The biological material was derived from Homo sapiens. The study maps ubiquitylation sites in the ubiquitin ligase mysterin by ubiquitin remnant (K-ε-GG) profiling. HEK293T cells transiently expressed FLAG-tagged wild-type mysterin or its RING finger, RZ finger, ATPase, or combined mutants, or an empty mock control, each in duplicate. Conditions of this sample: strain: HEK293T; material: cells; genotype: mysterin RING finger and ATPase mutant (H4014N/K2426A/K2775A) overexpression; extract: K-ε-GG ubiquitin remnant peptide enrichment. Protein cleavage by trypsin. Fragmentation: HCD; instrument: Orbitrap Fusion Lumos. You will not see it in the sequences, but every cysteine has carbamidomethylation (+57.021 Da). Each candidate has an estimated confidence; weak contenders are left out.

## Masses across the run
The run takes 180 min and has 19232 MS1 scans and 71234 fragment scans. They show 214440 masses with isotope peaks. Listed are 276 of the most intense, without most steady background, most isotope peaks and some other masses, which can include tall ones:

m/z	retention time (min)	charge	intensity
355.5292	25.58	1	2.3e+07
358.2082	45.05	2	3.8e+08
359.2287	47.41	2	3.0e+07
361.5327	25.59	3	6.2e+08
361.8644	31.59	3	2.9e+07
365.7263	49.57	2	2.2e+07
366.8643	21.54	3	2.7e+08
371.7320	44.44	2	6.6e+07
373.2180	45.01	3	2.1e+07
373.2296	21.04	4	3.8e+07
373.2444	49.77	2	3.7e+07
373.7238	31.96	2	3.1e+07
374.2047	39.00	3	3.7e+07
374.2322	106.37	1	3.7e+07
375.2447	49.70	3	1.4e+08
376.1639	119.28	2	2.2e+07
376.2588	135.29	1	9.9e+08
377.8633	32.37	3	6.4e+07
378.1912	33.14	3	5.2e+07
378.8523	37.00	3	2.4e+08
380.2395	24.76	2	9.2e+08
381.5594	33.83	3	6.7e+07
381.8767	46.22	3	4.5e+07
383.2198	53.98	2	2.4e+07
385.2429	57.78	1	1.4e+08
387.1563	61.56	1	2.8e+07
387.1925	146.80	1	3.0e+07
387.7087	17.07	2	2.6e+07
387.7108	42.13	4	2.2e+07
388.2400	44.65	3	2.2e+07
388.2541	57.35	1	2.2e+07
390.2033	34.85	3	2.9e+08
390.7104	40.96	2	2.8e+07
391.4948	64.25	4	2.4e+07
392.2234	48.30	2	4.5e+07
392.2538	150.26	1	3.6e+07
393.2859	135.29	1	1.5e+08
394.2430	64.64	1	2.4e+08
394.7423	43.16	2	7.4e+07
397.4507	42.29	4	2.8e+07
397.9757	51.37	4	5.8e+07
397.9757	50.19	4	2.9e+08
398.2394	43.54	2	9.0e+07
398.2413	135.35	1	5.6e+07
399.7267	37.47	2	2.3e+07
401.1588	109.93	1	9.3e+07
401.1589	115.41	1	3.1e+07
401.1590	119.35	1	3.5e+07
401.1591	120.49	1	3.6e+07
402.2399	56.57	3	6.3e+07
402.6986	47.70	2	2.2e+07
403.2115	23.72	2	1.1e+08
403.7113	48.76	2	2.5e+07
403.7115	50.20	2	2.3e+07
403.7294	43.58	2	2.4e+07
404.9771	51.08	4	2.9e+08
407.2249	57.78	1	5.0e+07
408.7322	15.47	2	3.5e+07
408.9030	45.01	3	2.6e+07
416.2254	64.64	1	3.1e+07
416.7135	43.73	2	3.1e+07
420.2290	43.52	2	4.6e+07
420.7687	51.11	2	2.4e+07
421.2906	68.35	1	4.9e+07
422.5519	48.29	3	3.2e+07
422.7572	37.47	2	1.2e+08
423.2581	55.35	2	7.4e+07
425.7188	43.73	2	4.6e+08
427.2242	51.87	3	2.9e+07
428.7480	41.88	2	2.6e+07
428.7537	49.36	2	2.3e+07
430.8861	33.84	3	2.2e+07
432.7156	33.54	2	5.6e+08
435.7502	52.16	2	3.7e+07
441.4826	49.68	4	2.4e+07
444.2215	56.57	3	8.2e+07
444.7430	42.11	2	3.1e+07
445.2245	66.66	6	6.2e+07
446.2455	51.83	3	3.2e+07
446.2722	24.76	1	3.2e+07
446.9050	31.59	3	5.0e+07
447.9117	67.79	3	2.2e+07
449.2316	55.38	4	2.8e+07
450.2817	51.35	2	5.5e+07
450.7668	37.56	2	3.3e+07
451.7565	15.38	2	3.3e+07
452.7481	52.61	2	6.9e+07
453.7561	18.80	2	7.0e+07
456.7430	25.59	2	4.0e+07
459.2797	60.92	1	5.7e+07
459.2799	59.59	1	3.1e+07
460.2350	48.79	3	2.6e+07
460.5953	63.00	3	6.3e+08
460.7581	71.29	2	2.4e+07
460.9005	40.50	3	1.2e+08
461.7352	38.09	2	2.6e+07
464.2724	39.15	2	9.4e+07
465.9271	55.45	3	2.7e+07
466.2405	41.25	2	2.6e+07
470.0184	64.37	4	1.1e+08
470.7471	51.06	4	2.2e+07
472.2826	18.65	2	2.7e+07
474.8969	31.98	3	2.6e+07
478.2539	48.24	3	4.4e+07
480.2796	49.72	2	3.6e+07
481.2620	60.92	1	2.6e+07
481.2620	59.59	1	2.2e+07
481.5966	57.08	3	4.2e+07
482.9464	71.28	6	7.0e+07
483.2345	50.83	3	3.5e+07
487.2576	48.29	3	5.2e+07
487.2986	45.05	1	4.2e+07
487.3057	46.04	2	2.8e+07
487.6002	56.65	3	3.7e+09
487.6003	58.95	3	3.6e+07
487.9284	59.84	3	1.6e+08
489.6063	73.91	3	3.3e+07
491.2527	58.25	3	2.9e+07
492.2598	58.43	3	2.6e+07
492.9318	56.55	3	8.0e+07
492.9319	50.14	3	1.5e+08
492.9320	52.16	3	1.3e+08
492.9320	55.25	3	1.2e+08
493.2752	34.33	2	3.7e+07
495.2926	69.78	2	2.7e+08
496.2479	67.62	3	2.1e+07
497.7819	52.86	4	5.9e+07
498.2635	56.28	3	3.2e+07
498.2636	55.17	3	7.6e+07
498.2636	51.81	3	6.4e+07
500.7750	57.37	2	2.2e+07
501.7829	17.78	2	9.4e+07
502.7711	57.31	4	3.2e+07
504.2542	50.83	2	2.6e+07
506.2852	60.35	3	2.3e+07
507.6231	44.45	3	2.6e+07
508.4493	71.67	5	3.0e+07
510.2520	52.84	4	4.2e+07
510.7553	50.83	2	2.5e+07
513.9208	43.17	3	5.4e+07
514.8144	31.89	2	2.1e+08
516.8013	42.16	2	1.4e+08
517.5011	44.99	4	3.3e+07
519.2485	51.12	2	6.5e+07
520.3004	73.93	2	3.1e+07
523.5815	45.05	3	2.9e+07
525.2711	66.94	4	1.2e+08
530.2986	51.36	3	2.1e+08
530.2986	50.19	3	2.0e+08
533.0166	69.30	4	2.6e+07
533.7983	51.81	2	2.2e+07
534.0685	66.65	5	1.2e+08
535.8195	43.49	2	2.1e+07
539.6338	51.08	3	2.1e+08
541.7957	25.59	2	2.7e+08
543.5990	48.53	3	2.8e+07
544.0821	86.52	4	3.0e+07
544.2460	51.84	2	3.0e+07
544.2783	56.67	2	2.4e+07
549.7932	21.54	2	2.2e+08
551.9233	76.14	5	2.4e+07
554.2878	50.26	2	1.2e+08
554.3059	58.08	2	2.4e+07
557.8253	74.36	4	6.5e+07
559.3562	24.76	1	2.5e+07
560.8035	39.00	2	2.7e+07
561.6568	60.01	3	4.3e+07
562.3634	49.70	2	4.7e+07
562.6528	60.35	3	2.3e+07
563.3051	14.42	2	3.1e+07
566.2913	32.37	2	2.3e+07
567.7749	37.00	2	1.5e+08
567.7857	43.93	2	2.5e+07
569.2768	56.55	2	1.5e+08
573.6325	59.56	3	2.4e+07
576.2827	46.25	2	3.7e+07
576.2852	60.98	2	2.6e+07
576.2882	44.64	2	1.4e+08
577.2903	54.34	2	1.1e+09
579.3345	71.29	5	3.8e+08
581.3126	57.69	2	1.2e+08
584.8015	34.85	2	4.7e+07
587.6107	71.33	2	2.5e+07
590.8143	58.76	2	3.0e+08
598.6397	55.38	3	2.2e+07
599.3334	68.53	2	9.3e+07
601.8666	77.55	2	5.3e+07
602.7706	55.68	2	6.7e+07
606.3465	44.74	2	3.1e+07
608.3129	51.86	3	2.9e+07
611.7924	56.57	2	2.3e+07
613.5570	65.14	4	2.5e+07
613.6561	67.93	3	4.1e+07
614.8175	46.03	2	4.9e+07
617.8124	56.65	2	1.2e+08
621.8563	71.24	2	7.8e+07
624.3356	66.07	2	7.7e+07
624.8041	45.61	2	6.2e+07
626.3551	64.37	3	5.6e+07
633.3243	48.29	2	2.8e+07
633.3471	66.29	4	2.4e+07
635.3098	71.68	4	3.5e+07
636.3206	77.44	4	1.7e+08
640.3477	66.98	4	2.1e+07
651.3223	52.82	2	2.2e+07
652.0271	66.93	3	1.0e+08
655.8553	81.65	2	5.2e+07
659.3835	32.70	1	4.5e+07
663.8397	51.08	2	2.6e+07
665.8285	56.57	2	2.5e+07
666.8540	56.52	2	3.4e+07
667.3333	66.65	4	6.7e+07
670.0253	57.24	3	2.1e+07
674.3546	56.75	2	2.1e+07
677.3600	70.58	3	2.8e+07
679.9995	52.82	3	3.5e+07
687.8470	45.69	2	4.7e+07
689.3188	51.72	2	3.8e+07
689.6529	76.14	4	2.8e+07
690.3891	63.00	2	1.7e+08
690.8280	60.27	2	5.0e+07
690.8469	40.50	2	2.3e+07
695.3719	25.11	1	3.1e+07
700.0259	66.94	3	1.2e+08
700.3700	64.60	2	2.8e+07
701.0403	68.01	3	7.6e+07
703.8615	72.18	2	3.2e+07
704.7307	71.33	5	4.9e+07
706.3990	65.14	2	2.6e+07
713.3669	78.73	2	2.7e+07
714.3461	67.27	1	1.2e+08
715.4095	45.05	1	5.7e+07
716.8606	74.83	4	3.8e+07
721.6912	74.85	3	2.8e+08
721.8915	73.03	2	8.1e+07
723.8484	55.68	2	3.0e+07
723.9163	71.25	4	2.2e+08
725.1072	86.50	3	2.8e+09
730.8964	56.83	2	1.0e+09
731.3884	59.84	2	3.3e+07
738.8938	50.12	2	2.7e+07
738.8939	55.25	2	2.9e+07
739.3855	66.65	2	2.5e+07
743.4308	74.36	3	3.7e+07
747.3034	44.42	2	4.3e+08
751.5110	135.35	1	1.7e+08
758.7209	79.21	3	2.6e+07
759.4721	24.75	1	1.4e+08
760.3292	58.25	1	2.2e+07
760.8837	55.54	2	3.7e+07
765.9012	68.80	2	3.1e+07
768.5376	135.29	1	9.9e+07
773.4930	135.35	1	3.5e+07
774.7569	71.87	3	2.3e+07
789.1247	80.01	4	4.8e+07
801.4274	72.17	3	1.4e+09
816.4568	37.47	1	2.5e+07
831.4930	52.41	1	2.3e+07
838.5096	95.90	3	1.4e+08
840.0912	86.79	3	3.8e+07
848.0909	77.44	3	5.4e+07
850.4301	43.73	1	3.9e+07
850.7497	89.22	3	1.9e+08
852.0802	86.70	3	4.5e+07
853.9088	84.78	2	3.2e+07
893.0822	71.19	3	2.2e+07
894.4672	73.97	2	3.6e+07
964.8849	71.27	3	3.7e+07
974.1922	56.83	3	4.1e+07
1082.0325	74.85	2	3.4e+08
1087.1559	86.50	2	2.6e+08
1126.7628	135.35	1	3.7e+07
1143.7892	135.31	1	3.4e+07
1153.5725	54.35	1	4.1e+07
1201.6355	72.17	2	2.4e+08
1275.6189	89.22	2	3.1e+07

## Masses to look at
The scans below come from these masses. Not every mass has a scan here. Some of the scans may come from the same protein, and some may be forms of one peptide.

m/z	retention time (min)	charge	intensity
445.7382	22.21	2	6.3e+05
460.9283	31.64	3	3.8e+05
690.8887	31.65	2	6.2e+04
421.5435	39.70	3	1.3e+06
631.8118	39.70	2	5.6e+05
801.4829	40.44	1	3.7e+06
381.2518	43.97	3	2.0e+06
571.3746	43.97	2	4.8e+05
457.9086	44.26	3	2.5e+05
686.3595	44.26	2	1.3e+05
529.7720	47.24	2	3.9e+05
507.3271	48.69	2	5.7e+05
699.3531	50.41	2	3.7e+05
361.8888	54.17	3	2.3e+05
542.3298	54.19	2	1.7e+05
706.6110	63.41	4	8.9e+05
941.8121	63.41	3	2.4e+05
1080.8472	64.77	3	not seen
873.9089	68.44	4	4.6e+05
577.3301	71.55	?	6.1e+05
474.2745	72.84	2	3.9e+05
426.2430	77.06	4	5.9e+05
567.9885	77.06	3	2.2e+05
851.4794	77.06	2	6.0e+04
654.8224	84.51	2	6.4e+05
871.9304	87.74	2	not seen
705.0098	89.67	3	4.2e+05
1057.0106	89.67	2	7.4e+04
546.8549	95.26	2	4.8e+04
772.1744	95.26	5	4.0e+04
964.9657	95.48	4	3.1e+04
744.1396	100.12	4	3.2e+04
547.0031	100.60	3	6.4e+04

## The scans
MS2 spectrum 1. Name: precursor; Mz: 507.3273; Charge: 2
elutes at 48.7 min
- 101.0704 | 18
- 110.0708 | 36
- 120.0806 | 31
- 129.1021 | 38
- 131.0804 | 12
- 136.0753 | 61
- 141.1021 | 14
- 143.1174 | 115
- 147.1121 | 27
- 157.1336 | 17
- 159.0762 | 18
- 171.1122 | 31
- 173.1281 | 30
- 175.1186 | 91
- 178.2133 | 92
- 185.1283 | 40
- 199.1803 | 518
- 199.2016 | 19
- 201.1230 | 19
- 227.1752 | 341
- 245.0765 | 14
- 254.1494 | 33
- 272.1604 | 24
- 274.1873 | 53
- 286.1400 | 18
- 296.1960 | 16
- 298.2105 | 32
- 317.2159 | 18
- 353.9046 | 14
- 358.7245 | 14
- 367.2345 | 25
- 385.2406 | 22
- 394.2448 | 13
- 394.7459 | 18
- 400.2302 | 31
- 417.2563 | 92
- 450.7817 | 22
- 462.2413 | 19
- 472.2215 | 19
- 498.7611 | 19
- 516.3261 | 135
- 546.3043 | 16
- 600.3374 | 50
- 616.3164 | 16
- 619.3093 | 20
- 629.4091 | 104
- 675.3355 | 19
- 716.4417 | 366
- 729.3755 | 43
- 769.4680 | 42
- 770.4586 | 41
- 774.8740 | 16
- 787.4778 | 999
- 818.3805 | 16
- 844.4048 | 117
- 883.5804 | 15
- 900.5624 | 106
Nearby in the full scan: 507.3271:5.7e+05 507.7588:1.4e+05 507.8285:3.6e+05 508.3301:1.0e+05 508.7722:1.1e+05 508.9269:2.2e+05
Identified fragments: 175.1186 = y1, 417.2563 = y2, 516.3261 = y3, 629.4091 = y4, 716.4417 = y5, 358.7245 = y5^2, 787.4778 = y6, 394.2448 = y6^2, 900.5624 = y7, 450.7817 = y7^2, 227.1752 = b2, 298.2105 = b3, 385.2406 = b4, 400.2302 = y2-NH3, 769.4680 = y6-H2O, 770.4586 = y6-NH3, 367.2345 = b4-H2O, 199.1803 = a2, 131.0804 = int AS-CO, 157.1336 = int LA-CO, 159.0762 = int AS, 173.1281 = int SL-CO, 185.1283 = int LA, 201.1230 = int SL, 254.1494 = int LAS-H2O, 272.1604 = int LAS
Hits:
1. LLASLVK(gg)R 99%
From: Transcription intermediary factor 1-beta (TRIM28, Q13263)

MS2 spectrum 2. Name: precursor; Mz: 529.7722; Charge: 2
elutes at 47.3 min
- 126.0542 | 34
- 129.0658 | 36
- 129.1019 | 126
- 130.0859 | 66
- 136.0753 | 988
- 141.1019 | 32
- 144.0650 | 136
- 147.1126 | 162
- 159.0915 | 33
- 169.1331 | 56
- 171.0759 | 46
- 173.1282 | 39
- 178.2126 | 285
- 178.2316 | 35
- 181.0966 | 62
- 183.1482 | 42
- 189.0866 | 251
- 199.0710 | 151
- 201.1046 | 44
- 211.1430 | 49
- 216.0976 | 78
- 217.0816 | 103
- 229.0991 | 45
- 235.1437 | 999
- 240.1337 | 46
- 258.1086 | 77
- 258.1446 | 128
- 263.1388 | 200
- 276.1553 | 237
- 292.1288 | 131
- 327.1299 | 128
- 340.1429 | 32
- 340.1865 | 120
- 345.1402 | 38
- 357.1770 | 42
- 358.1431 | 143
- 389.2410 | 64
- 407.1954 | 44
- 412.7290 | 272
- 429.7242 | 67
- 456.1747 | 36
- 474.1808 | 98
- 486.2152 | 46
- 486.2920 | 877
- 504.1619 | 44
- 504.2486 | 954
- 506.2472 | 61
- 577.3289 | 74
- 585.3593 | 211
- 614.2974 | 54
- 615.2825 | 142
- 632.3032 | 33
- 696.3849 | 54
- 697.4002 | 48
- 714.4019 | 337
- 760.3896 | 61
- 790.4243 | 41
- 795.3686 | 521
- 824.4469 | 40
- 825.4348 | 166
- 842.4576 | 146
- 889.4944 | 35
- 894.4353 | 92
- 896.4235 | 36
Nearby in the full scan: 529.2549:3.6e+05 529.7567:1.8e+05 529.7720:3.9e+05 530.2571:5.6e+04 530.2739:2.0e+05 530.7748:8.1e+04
Identified fragments: 147.1126 = y1, 276.1553 = y2, 389.2410 = y3, 486.2920 = y4, 585.3593 = y5, 714.4019 = y6, 842.4576 = y7, 217.0816 = b2, 345.1402 = b3, 474.1808 = b4, 129.1019 = y1-H2O, 130.0859 = y1-NH3, 258.1446 = y2-H2O, 696.3849 = y6-H2O, 824.4469 = y7-H2O, 825.4348 = y7-NH3, 412.7290 = y7-H2O^2, 199.0710 = b2-H2O, 327.1299 = b3-H2O, 456.1747 = b4-H2O, 189.0866 = a2, 340.1865 = int PLE, 357.1770 = int QEV
Hits:
1. DTQEVPLEK 99%
From: YTH domain-containing family protein 1 (YTHDF1, Q9BYJ9) (or a close relative)

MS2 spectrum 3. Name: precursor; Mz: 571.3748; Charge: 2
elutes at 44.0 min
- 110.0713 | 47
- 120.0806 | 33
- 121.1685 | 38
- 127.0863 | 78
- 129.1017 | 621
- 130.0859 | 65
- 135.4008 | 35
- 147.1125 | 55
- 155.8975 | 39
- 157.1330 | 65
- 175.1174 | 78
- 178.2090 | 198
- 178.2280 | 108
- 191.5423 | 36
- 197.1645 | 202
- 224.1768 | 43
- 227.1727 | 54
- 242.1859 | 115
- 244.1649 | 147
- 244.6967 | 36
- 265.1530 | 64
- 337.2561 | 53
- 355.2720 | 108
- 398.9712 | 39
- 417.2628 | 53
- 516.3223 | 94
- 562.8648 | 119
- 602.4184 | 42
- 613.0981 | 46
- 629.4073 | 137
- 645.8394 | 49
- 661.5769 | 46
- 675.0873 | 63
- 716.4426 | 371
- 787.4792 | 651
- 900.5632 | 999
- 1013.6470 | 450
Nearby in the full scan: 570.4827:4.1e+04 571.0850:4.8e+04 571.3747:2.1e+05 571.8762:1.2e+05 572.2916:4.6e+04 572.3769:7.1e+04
Relative to scan 1, the neutral mass is about 128.10 Da heavier. Recurring here: that scan's y1, y2, y3, y4, y5, y6 and y7. Shifted by that mass: that scan's b2 to 355.2720 (b3 here).
Identified fragments: 175.1174 = y1, 417.2628 = y2, 516.3223 = y3, 629.4073 = y4, 716.4426 = y5, 787.4792 = y6, 900.5632 = y7, 1013.6470 = y8, 242.1859 = b2, 355.2720 = b3, 224.1768 = b2-H2O, 337.2561 = b3-H2O, 562.8648 = p-NH3^2
Hits:
1. KLLASLVK(gg)R 99%
From: Transcription intermediary factor 1-beta (TRIM28, Q13263)

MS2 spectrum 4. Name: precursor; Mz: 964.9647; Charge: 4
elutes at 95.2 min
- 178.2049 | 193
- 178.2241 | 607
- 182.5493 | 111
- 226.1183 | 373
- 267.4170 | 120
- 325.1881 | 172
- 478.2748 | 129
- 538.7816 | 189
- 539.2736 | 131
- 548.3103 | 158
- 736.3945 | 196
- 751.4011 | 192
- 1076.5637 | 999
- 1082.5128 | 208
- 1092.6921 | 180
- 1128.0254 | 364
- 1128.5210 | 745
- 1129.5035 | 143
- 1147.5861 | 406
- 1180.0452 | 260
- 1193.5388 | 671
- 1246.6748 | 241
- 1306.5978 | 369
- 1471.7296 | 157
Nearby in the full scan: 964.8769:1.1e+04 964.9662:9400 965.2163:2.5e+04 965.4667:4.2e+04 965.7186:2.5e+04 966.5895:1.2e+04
Identified fragments: 751.4011 = y6, 1076.5637 = y9, 538.7816 = y9^2, 1147.5861 = y10, 1246.6748 = y11, 736.3945 = y13^2, 1128.0254 = b17^2, 1193.5388 = b18^2, 226.1183 = int PQ, 325.1881 = int PQV, 1128.5210 = b17^2+i
Hits:
1. WVYHNHIFWTLPHEYCAMPQVAPDLYAELQK 60%
From: Damage-control phosphatase ARMT1 (ARMT1, Q9H993), if the peptide is right

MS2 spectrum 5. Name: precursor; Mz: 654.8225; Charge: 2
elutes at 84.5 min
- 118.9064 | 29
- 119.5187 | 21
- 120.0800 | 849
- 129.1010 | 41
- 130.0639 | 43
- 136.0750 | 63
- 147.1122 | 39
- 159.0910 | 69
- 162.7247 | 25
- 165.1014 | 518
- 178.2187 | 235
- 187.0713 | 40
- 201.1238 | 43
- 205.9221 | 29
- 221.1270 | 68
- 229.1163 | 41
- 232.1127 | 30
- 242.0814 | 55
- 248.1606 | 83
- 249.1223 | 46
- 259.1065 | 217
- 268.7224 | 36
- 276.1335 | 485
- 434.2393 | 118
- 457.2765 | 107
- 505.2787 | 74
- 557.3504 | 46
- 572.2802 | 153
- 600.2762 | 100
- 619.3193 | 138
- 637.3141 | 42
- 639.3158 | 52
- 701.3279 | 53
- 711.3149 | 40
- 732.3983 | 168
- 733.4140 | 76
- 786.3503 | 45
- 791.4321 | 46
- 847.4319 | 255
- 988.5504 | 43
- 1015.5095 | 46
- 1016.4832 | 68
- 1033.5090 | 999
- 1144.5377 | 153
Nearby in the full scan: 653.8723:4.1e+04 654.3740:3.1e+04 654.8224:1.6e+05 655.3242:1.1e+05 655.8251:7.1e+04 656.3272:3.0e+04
Identified fragments: 147.1122 = y1, 248.1606 = y2, 434.2393 = y3, 505.2787 = y4, 619.3193 = y5, 732.3983 = y6, 847.4319 = y7, 1033.5090 = y8, 276.1335 = b2, 129.1010 = y1-H2O, 1015.5095 = y8-H2O, 1016.4832 = y8-NH3, 572.2802 = y9-H2O^2, 259.1065 = b2-NH3, 786.3503 = b6-H2O, 201.1238 = int DL-CO, 229.1163 = int DL, 120.0800 = Imm-F, 159.0910 = Imm-W
Hits:
1. FQWDLNAWTK 99%
From: Transcription intermediary factor 1-beta (TRIM28, Q13263)

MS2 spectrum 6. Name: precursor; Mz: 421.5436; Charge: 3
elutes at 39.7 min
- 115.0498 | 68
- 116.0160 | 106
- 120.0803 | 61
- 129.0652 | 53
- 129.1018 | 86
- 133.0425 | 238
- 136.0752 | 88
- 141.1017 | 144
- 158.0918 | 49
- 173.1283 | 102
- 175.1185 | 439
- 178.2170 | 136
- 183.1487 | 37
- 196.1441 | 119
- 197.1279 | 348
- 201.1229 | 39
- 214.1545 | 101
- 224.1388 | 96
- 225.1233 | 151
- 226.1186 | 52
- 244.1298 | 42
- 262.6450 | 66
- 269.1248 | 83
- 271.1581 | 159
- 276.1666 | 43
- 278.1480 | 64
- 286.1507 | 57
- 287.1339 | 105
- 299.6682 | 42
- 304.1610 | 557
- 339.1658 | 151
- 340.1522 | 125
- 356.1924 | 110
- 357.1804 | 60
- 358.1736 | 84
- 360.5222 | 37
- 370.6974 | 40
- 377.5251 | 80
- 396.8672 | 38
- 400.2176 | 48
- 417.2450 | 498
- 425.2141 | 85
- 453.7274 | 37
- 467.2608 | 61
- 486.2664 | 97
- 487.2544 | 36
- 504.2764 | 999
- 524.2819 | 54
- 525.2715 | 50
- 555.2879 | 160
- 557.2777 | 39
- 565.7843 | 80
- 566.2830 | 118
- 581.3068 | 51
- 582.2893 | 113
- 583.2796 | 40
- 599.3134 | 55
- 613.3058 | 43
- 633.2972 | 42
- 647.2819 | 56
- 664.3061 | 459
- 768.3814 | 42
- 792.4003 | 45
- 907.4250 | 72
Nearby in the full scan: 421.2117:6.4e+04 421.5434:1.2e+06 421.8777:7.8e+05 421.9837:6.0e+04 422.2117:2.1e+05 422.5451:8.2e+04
Identified fragments: 175.1185 = y1, 304.1610 = y2, 417.2450 = y3, 504.2764 = y4, 664.3061 = y5, 453.7274 = y6^2, 357.1804 = b3, 599.3134 = b4, 158.0918 = y1-NH3, 286.1507 = y2-H2O, 287.1339 = y2-NH3, 400.2176 = y3-NH3, 486.2664 = y4-H2O, 487.2544 = y4-NH3, 244.1298 = y4-NH3^2, 647.2819 = y5-NH3, 224.1388 = b2-H2O, 225.1233 = b2-NH3, 339.1658 = b3-H2O, 340.1522 = b3-NH3, 581.3068 = b4-H2O, 582.2893 = b4-NH3, 214.1545 = a2, 173.1283 = int SI-CO, 201.1229 = int SI, 358.1736 = int DK(gg), 133.0425 = Imm-C(cam)
Hits:
1. QLDK(gg)CSIER 99%
From: MORC family CW-type zinc finger protein 3 (MORC3, Q14149)

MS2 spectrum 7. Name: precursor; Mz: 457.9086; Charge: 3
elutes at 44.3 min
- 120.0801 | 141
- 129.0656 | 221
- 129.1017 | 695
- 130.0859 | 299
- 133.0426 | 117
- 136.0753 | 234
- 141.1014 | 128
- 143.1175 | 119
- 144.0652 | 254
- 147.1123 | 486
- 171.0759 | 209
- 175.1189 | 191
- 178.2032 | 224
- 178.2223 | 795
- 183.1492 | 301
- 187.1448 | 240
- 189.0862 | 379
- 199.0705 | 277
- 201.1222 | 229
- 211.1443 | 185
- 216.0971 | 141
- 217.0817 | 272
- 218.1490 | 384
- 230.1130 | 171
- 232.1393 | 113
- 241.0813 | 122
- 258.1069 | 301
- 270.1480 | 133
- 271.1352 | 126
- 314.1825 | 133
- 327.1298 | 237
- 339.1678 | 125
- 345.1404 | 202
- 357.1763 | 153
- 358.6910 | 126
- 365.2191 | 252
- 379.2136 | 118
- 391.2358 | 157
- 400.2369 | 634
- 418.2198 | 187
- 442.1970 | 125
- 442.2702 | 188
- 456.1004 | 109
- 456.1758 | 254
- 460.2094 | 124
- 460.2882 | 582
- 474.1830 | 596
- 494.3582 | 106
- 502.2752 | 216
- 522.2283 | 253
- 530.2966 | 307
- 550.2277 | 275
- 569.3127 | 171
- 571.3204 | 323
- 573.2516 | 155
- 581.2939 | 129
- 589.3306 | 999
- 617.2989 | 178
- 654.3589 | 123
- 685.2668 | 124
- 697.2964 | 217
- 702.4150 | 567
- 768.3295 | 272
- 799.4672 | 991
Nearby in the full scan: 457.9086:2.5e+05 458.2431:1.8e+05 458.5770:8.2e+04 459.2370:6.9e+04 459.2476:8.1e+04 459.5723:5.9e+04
Compared with scan 2, the neutral mass is about 313.17 Da heavier. Recurring here: scan 2's b2, b3, b4 and y1. Moved by the same mass: that scan's y2 to 589.3306 (y4 here), y3 to 702.4150 (y5 here), y4 to 799.4672 (y6 here).
Identified fragments: 147.1123 = y1, 218.1490 = y2, 460.2882 = y3, 589.3306 = y4, 702.4150 = y5, 799.4672 = y6, 400.2369 = y6^2, 217.0817 = b2, 345.1404 = b3, 474.1830 = b4, 573.2516 = b5, 129.1017 = y1-H2O, 130.0859 = y1-NH3, 201.1222 = y2-NH3, 571.3204 = y4-H2O, 391.2358 = y6-H2O^2, 569.3127 = y9-H2O^2, 199.0705 = b2-H2O, 327.1298 = b3-H2O, 456.1758 = b4-H2O, 189.0862 = a2, 183.1492 = int PL-CO, 211.1443 = int PL, 230.1130 = int TQ, 258.1069 = int QE, 314.1825 = int K(gg)A, 339.1678 = int QEV-H2O, 357.1763 = int QEV
Hits:
1. DTQEVPLEK(gg)AK 99%
From: YTH domain-containing family protein 1 (YTHDF1, Q9BYJ9) (or a close relative)

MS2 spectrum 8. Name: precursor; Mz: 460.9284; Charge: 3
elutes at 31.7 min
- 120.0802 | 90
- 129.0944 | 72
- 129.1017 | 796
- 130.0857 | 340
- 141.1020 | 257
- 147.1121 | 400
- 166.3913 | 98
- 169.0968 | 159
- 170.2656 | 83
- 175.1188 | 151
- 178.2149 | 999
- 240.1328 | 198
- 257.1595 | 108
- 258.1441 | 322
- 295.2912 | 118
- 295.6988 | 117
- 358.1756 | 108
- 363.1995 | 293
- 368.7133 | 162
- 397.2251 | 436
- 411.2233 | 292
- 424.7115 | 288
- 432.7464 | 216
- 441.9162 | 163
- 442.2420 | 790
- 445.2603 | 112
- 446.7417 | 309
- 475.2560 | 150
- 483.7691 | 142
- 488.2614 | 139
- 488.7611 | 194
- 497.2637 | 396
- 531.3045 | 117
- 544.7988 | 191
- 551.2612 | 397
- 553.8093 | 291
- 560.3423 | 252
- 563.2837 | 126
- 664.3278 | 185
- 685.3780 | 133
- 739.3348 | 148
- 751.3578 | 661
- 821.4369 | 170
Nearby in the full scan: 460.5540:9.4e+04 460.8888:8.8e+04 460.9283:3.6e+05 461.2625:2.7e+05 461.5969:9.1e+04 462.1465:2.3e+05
Identified fragments: 147.1121 = y1, 560.3423 = y5, 442.2420 = b4, 821.4369 = b6, 411.2233 = b6^2, 446.7417 = b7^2, 497.2637 = b8^2, 553.8093 = b9^2, 129.1017 = y1-H2O, 130.0857 = y1-NH3, 257.1595 = y2-H2O, 258.1441 = y2-NH3, 488.2614 = b8-H2O^2, 544.7988 = b9-H2O^2
Hits:
1. RLGDK(gg)HATLQK 99%
From: Transcription intermediary factor 1-beta (TRIM28, Q13263)

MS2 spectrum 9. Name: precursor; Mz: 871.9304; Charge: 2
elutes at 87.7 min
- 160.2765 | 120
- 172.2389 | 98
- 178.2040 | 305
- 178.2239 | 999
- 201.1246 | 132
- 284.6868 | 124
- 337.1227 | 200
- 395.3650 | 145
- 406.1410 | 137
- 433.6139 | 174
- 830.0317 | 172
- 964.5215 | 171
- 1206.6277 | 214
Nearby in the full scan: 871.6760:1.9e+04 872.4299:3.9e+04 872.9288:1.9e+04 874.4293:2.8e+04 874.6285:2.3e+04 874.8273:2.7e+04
Identified fragments: 964.5215 = y7, 1206.6277 = y9, 337.1227 = b2, 406.1410 = b3-H2O
Hits:
1. (ac)-MYSLNQEIK(gg)AFSR 90%
From: Dual specificity protein phosphatase 19 (DUSP19, Q8WTR2)

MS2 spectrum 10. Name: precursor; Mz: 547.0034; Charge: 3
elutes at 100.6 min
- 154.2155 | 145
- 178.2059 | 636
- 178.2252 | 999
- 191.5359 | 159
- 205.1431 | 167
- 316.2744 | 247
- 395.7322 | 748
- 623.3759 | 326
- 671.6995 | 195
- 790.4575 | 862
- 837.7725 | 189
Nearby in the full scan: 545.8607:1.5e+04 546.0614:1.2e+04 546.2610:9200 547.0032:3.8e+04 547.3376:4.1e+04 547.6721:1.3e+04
Identified fragments: 790.4575 = y5, 395.7322 = y5^2, 623.3759 = b6
Hits:
1. DPLLLAIIPK(gg)YLR 60%
From: Exportin-5 (XPO5, Q9HAV4), if the peptide is right

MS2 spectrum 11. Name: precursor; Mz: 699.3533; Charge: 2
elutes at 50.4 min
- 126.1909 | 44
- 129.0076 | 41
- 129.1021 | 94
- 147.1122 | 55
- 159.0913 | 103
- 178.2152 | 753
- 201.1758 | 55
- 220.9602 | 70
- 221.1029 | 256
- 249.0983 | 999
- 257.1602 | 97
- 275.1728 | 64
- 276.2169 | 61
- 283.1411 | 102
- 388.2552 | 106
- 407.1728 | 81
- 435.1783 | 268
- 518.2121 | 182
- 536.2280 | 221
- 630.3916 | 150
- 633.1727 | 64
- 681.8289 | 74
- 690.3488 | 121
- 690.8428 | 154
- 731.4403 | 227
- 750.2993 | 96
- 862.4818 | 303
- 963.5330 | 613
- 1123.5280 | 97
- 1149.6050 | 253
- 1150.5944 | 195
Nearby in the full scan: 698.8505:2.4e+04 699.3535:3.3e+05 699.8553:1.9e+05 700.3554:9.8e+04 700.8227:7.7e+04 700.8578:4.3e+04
Identified fragments: 147.1122 = y1, 275.1728 = y2, 388.2552 = y3, 630.3916 = y4, 731.4403 = y5, 862.4818 = y6, 963.5330 = y7, 1149.6050 = y8, 249.0983 = b2, 435.1783 = b3, 536.2280 = b4, 1123.5280 = b8, 129.1021 = y1-H2O, 257.1602 = y2-H2O, 518.2121 = b4-H2O, 750.2993 = b6-H2O, 221.1029 = a2, 690.3488 = p-H2O^2, 690.8428 = p-NH3^2, 159.0913 = Imm-W
Hits:
1. (pyro)-QHWTMTK(gg)IQK 99%
From: Transcription intermediary factor 1-beta (TRIM28, Q13263)

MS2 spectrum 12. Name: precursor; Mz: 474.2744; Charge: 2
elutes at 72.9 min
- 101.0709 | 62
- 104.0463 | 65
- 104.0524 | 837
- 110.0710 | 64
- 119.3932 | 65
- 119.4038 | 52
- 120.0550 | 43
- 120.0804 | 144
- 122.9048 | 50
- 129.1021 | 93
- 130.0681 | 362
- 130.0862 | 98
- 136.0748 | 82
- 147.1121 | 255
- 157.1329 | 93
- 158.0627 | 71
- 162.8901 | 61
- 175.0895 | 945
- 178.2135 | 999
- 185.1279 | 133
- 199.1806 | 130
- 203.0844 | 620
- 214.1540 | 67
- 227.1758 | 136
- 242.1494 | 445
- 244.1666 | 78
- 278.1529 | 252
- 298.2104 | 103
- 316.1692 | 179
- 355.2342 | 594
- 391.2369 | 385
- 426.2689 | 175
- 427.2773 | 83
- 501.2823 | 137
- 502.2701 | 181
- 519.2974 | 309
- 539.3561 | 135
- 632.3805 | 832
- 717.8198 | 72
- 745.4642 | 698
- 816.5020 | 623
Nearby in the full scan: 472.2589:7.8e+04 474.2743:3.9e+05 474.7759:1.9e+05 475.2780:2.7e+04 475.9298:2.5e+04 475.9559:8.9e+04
Identified fragments: 147.1121 = y1, 278.1529 = y2, 391.2369 = y3, 519.2974 = y4, 632.3805 = y5, 745.4642 = y6, 816.5020 = y7, 203.0844 = b2, 316.1692 = b3, 129.1021 = y1-H2O, 130.0862 = y1-NH3, 501.2823 = y4-H2O, 502.2701 = y4-NH3, 175.0895 = a2, 157.1329 = int AI-CO, 185.1279 = int AI, 199.1806 = int IL-CO, 214.1540 = int LQ-CO, 227.1758 = int IL, 242.1494 = int LQ, 298.2104 = int AIL, 355.2342 = int ILQ, 426.2689 = int AILQ, 101.0709 = Imm-Q, 104.0524 = Imm-M
Hits:
1. MAILQIMK 99%
From: Transcription intermediary factor 1-beta (TRIM28, Q13263)

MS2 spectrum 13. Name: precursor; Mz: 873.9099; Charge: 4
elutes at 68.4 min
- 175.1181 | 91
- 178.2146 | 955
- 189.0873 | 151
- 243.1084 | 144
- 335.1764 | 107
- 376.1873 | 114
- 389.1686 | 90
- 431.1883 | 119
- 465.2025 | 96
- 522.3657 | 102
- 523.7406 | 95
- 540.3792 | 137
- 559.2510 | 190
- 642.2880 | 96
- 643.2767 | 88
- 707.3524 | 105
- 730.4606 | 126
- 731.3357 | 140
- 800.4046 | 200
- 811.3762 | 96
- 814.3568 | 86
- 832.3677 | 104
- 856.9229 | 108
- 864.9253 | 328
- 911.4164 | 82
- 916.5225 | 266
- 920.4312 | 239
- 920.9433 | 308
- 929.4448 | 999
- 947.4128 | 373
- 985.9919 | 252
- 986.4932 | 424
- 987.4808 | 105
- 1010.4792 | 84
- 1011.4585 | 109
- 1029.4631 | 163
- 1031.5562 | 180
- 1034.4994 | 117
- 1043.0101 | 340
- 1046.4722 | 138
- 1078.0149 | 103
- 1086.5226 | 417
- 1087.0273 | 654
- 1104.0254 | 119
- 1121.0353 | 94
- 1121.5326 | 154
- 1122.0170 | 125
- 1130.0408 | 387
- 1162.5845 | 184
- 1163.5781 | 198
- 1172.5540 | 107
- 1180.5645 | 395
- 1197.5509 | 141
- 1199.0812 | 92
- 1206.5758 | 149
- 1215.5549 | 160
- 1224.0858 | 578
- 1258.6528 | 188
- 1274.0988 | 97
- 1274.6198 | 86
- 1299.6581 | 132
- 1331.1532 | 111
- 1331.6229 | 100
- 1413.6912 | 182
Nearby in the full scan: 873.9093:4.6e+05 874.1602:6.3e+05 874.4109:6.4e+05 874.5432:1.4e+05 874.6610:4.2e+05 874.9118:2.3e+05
Identified fragments: 175.1181 = y1, 730.4606 = y5, 916.5225 = y7, 1031.5562 = y8, 1162.5845 = y9, 1299.6581 = y10, 1413.6912 = y11, 707.3524 = y11^2, 800.4046 = y13^2, 864.9253 = y14^2, 929.4448 = y15^2, 985.9919 = y16^2, 1043.0101 = y17^2, 1086.5226 = y18^2, 1130.0408 = y19^2, 1180.5645 = y20^2, 1224.0858 = y21^2, 189.0873 = b2, 431.1883 = b4, 559.2510 = b5, 731.3357 = b7, 832.3677 = b8, 947.4128 = b9, 1046.4722 = b10, 920.4312 = y15-H2O^2, 920.9433 = y15-NH3^2, 1034.4994 = y17-NH3^2, 1078.0149 = y18-NH3^2, 1121.0353 = y19-H2O^2, 1121.5326 = y19-NH3^2, 1215.5549 = y21-NH3^2, 642.2880 = b6-H2O, 643.2767 = b6-NH3, 1029.4631 = b10-NH3, 243.1084 = int NQ, 389.1686 = int TATD, 986.4932 = y16^2+i, 1087.0273 = y18^2+i, 1163.5781 = y9+i
Hits:
1. STNQQTATDVSTSSNIEESVNHMDGESLK(gg)LR 99%
From: MORC family CW-type zinc finger protein 3 (MORC3, Q14149)

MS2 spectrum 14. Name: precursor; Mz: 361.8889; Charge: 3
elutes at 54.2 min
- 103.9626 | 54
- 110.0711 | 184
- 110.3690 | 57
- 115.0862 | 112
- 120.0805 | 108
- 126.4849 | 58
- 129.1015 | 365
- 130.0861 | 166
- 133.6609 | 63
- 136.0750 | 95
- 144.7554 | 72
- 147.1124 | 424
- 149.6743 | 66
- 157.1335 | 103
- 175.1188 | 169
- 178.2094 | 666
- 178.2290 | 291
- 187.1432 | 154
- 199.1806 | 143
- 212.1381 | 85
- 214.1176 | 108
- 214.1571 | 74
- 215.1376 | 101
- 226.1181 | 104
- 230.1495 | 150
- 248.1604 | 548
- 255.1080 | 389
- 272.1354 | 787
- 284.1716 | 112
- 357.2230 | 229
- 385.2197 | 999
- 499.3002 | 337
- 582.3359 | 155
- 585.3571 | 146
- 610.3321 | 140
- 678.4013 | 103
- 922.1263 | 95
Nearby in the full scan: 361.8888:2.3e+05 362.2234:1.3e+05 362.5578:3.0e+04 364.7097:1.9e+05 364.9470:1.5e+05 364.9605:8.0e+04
Identified fragments: 147.1124 = y1, 248.1604 = y2, 272.1354 = b2, 385.2197 = b3, 610.3321 = b5, 129.1015 = y1-H2O, 130.0861 = y1-NH3, 230.1495 = y2-H2O, 585.3571 = y5-NH3, 255.1080 = b2-NH3, 357.2230 = a3, 582.3359 = a5, 187.1432 = int LT-CO, 215.1376 = int LT, 226.1181 = int PQ
Hits:
1. DRIPQILTK 90%
From: Damage-control phosphatase ARMT1 (ARMT1, Q9H993)

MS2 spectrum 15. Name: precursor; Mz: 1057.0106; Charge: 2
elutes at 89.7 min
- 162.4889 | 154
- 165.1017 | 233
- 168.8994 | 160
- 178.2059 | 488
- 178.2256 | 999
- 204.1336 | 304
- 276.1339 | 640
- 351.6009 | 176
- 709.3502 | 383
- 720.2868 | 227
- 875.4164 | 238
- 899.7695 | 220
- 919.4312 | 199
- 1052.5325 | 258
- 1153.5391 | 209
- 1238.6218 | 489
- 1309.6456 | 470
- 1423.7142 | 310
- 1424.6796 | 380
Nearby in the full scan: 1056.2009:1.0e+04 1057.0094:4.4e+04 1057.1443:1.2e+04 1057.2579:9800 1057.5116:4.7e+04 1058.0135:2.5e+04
Compared with scan 5, the neutral mass is about 804.38 Da heavier. The peaks in common include that scan's b2. Shifted by that mass: that scan's y2 to 1052.5325 (y9 here), y3 to 1238.6218 (y10 here), y4 to 1309.6456 (y11 here), y5 to 1423.7142 (y12 here).
Identified fragments: 204.1336 = y2, 709.3502 = y7, 1052.5325 = y9, 1238.6218 = y10, 1309.6456 = y11, 1423.7142 = y12, 919.4312 = y15^2, 276.1339 = b2, 875.4164 = b7
Hits:
1. FQWDLNAWTK(gg)SAEAFGK 90%
From: Transcription intermediary factor 1-beta (TRIM28, Q13263)

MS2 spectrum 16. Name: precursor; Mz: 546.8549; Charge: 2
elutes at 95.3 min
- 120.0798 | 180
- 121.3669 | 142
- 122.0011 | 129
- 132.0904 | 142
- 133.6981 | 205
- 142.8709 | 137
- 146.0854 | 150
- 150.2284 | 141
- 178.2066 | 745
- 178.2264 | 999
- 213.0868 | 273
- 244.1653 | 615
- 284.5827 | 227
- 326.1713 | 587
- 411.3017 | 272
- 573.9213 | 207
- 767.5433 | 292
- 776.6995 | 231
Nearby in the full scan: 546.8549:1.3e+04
Identified fragments: 244.1653 = y2, 767.5433 = y7, 213.0868 = b2, 326.1713 = b3
Hits:
1. DPLLLAIIPK 90%
From: Exportin-5 (XPO5, Q9HAV4)

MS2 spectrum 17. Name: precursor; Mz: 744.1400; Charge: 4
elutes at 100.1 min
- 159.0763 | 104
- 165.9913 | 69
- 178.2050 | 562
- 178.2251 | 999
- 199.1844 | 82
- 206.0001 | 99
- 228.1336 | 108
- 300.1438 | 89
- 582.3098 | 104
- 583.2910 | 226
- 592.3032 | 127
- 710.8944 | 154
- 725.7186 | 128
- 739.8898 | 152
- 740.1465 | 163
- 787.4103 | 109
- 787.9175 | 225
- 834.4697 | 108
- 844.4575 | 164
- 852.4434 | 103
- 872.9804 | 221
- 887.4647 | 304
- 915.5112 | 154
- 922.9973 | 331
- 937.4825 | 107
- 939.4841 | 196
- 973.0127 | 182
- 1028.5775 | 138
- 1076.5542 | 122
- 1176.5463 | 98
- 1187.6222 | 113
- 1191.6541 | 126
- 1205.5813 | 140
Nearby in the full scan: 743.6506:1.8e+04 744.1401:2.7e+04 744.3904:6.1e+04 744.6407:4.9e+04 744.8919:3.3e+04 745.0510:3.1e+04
Identified fragments: 592.3032 = y5, 852.4434 = y7, 939.4841 = y8, 1076.5542 = y9, 1205.5813 = y10, 787.4103 = y14^2, 887.4647 = y16^2, 922.9973 = y17^2, 1187.6222 = y21^2, 1191.6541 = b21^2, 582.3098 = b5-H2O, 583.2910 = b5-NH3, 739.8898 = p-NH3^4, 740.1465 = p-NH3^4+i
Hits:
1. QMINLAESK(gg)ASLAAILEHSLFSTEQK 90%
From: MORC family CW-type zinc finger protein 3 (MORC3, Q14149)

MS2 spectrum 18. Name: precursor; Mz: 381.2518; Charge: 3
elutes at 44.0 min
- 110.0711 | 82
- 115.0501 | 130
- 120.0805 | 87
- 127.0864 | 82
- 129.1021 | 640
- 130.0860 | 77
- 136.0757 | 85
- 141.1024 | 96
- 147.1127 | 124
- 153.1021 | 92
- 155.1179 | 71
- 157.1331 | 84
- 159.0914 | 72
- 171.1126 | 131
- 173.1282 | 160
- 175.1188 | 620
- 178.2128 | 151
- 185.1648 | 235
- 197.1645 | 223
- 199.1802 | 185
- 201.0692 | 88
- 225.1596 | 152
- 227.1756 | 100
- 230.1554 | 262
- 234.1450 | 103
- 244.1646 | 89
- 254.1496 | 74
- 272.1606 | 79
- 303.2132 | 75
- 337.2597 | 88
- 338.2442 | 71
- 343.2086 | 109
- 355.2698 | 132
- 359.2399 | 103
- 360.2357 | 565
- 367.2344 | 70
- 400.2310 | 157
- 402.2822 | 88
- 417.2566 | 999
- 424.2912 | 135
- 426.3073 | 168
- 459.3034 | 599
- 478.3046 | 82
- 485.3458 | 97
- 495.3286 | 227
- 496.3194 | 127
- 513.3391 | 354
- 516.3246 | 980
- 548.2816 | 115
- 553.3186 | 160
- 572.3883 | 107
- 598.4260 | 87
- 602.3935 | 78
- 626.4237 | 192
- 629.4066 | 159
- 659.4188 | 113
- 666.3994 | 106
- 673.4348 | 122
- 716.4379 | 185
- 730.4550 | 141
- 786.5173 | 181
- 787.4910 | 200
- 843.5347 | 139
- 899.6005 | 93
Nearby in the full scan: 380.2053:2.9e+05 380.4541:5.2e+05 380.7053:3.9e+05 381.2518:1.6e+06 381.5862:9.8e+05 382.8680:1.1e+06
The same neutral mass as scan 3, in a different charge state and at about the same time. Shared peaks include scan 3's b3, y1, y2, y3, y4 and y5.
Identified fragments: 175.1188 = y1, 417.2566 = y2, 516.3246 = y3, 629.4066 = y4, 716.4379 = y5, 355.2698 = b3, 426.3073 = b4, 513.3391 = b5, 626.4237 = b6, 400.2310 = y2-NH3, 225.1596 = b2-NH3, 337.2597 = b3-H2O, 338.2442 = b3-NH3, 495.3286 = b5-H2O, 485.3458 = a5, 598.4260 = a6, 199.1802 = int LL-CO, 227.1756 = int LL, 254.1496 = int LAS-H2O, 272.1606 = int LAS
Hits:
1. KLLASLVK(gg)R 99%
From: Transcription intermediary factor 1-beta (TRIM28, Q13263)

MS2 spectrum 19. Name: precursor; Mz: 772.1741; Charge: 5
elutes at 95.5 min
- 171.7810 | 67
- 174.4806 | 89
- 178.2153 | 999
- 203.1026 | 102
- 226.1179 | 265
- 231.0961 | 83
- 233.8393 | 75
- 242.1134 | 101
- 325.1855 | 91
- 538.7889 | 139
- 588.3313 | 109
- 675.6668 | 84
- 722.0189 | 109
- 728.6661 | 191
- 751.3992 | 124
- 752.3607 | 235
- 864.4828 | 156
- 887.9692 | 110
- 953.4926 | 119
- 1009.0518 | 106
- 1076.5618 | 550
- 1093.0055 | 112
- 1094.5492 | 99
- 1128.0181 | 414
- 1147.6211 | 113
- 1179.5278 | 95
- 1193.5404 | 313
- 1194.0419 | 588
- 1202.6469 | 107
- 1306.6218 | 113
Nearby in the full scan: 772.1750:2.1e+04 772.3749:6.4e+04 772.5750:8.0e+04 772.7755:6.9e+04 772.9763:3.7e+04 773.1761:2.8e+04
Identified fragments: 588.3313 = y5, 751.3992 = y6, 864.4828 = y7, 1076.5618 = y9, 538.7889 = y9^2, 728.6661 = b16^3, 1128.0181 = b17^2, 752.3607 = b17^3, 1193.5404 = b18^2, 226.1179 = int PQ, 325.1855 = int PQV, 1194.0419 = b18^2+i
Hits:
1. WVYHNHIFWTLPHEYCAMPQVAPDLYAELQK 90%
From: Damage-control phosphatase ARMT1 (ARMT1, Q9H993)

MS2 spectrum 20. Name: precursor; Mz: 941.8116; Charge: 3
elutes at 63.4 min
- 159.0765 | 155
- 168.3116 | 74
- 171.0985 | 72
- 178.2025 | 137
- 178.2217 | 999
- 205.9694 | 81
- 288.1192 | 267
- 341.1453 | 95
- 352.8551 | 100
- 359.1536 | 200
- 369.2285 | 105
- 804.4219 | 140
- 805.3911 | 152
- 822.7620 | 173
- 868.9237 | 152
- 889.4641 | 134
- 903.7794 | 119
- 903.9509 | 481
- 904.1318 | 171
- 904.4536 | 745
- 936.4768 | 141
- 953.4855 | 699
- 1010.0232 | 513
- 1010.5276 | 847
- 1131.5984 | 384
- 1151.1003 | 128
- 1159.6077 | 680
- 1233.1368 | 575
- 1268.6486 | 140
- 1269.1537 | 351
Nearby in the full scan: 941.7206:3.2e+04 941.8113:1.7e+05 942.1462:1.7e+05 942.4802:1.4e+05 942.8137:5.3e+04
Identified fragments: 369.2285 = y3, 903.9509 = y18^2, 953.4855 = y19^2, 1010.0232 = y20^2, 1159.6077 = y22^2, 1233.1368 = y23^2, 1268.6486 = y24^2, 159.0765 = b2, 288.1192 = b3, 359.1536 = b4, 805.3911 = b7, 1151.1003 = y22-NH3^2, 341.1453 = b4-H2O, 904.4536 = y18^2+i, 1010.5276 = y20^2+i, 1269.1537 = y24^2+i
Hits:
1. SAEAFGK(gg)IVAERPGTNSTGPAPMAPPR 90%
From: Transcription intermediary factor 1-beta (TRIM28, Q13263)

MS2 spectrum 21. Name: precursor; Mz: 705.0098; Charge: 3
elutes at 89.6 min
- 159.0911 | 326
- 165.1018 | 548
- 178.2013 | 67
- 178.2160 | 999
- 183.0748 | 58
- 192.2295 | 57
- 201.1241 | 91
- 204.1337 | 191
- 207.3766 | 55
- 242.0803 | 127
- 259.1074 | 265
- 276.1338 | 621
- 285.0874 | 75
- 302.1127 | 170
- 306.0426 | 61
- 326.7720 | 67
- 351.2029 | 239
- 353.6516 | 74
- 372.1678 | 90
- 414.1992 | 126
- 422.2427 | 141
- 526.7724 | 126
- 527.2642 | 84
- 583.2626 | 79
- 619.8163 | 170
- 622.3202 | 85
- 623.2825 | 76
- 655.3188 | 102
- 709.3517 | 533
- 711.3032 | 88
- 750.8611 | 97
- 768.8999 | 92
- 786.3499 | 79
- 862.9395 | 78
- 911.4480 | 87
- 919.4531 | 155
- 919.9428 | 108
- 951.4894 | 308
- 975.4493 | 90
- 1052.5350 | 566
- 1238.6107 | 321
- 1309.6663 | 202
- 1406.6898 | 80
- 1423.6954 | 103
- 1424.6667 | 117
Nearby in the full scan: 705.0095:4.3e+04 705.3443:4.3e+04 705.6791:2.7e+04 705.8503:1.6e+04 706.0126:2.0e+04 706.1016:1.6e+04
The same neutral mass as scan 15, at another charge and at about the same time. The peaks in common include scan 15's b2, y2, y7, y9, y10, y11 and y12.
Identified fragments: 204.1337 = y2, 351.2029 = y3, 422.2427 = y4, 622.3202 = y6, 709.3517 = y7, 951.4894 = y8, 1052.5350 = y9, 526.7724 = y9^2, 1238.6107 = y10, 619.8163 = y10^2, 1309.6663 = y11, 655.3188 = y11^2, 1423.6954 = y12, 768.8999 = y13^2, 919.4531 = y15^2, 276.1338 = b2, 1406.6898 = y12-NH3, 259.1074 = b2-NH3, 786.3499 = b6-H2O, 975.4493 = b16-NH3^2, 302.1127 = int WD, 372.1678 = int NAW, 414.1992 = int DLNA, 159.0911 = Imm-W
Hits:
1. FQWDLNAWTK(gg)SAEAFGK 99%
From: Transcription intermediary factor 1-beta (TRIM28, Q13263)

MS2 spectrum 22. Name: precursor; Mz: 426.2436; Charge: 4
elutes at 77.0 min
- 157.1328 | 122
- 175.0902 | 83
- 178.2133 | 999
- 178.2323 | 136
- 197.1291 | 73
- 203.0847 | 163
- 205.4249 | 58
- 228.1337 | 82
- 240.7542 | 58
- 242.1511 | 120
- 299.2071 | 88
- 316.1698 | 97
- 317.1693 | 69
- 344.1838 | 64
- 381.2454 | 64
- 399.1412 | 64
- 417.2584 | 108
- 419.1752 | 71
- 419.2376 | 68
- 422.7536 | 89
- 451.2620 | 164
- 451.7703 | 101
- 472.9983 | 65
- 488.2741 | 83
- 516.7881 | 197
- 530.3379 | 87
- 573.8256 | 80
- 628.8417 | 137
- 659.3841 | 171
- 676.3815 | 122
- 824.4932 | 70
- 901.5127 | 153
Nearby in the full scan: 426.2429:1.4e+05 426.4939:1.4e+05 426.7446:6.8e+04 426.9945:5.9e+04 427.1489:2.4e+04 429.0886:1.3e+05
Against scan 12, the neutral mass is about 754.41 Da heavier. Recurring here: that scan's b2 and b3. Shifted by that mass: scan 12's y1 to 901.5127 (y6 here).
Identified fragments: 417.2584 = y3, 530.3379 = y4, 659.3841 = y5, 901.5127 = y6, 451.2620 = y6^2, 516.7881 = y7^2, 203.0847 = b2, 316.1698 = b3, 628.8417 = y9-NH3^2, 175.0902 = a2
Hits:
1. MAILQIMK(gg)ELNKR 99%
From: Transcription intermediary factor 1-beta (TRIM28, Q13263)

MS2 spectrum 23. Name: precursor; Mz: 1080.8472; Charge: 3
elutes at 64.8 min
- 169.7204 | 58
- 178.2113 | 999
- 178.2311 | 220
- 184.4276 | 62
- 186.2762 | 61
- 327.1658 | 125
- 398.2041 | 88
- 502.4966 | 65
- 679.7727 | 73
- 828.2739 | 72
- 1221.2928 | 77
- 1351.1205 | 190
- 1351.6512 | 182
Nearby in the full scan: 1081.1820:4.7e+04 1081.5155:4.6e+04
Identified fragments: 1351.1205 = y26^2, 327.1658 = b4, 398.2041 = b5
Hits:
1. (ac)-AAAAAAAPSGGGGGGEEERLEEKSEDQDLQGLK 60%
From: Isoform B of Methyl-CpG-binding protein 2 (MECP2, P51608-2), if the peptide is right

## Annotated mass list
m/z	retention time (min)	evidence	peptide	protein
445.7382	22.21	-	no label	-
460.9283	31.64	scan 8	RLGDK(gg)HATLQK	TRIM28
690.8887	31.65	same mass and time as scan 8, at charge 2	RLGDK(gg)HATLQK	TRIM28
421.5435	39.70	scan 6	QLDK(gg)CSIER	MORC3
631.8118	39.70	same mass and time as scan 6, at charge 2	QLDK(gg)CSIER	MORC3
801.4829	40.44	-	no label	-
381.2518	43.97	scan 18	KLLASLVK(gg)R	TRIM28
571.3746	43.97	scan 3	KLLASLVK(gg)R	TRIM28
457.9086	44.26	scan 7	DTQEVPLEK(gg)AK	YTHDF1 (or a close relative)
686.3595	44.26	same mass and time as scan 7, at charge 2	DTQEVPLEK(gg)AK	YTHDF1 (or a close relative)
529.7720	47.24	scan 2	DTQEVPLEK	YTHDF1 (or a close relative)
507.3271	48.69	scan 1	LLASLVK(gg)R	TRIM28
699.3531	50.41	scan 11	(pyro)-QHWTMTK(gg)IQK	TRIM28
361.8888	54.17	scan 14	DRIPQILTK	ARMT1
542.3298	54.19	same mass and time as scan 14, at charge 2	DRIPQILTK	ARMT1
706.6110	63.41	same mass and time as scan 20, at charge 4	SAEAFGK(gg)IVAERPGTNSTGPAPMAPPR	TRIM28
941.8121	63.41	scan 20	SAEAFGK(gg)IVAERPGTNSTGPAPMAPPR	TRIM28
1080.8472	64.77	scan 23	(ac)-AAAAAAAPSGGGGGGEEERLEEKSEDQDLQGLK (uncertain)	MECP2, if the peptide is right
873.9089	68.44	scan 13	STNQQTATDVSTSSNIEESVNHMDGESLK(gg)LR	MORC3
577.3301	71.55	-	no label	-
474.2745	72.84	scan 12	MAILQIMK	TRIM28
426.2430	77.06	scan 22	MAILQIMK(gg)ELNKR	TRIM28
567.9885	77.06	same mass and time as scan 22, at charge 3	MAILQIMK(gg)ELNKR	TRIM28
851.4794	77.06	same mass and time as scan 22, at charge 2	MAILQIMK(gg)ELNKR	TRIM28
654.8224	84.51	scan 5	FQWDLNAWTK	TRIM28
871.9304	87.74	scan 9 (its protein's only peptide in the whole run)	(ac)-MYSLNQEIK(gg)AFSR	DUSP19 (rests on one peptide)
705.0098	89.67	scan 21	FQWDLNAWTK(gg)SAEAFGK	TRIM28
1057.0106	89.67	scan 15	FQWDLNAWTK(gg)SAEAFGK	TRIM28
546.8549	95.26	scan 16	DPLLLAIIPK	XPO5
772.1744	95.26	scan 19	WVYHNHIFWTLPHEYCAMPQVAPDLYAELQK	ARMT1
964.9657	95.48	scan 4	WVYHNHIFWTLPHEYCAMPQVAPDLYAELQK (uncertain)	ARMT1, if the peptide is right
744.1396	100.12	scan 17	QMINLAESK(gg)ASLAAILEHSLFSTEQK	MORC3
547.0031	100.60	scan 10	DPLLLAIIPK(gg)YLR (uncertain)	XPO5, if the peptide is right

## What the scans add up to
- Scans 1, 3, 5, 8, 11, 12, 15, 18, 20, 21 and 22: 9 peptides of Transcription intermediary factor 1-beta (TRIM28, Q13263). These scans cover residues 254-272, 297-309, 331-340 and 391-427 of its 835 residues.
- Scans 2 and 7: 2 peptides of YTH domain-containing family protein 1 (YTHDF1, Q9BYJ9). These scans cover residues 507-517 of its 559 residues. Each could also come from a close relative.
- Scans 6, 13 and 17: 3 peptides of MORC family CW-type zinc finger protein 3 (MORC3, Q14149). These scans cover residues 155-180, 822-830 and 863-893 of its 939 residues.
- Scans 14 and 19: 2 peptides of Damage-control phosphatase ARMT1 (ARMT1, Q9H993). These scans cover residues 23-31 and 328-358 of its 441 residues. Scan 4 may belong here too.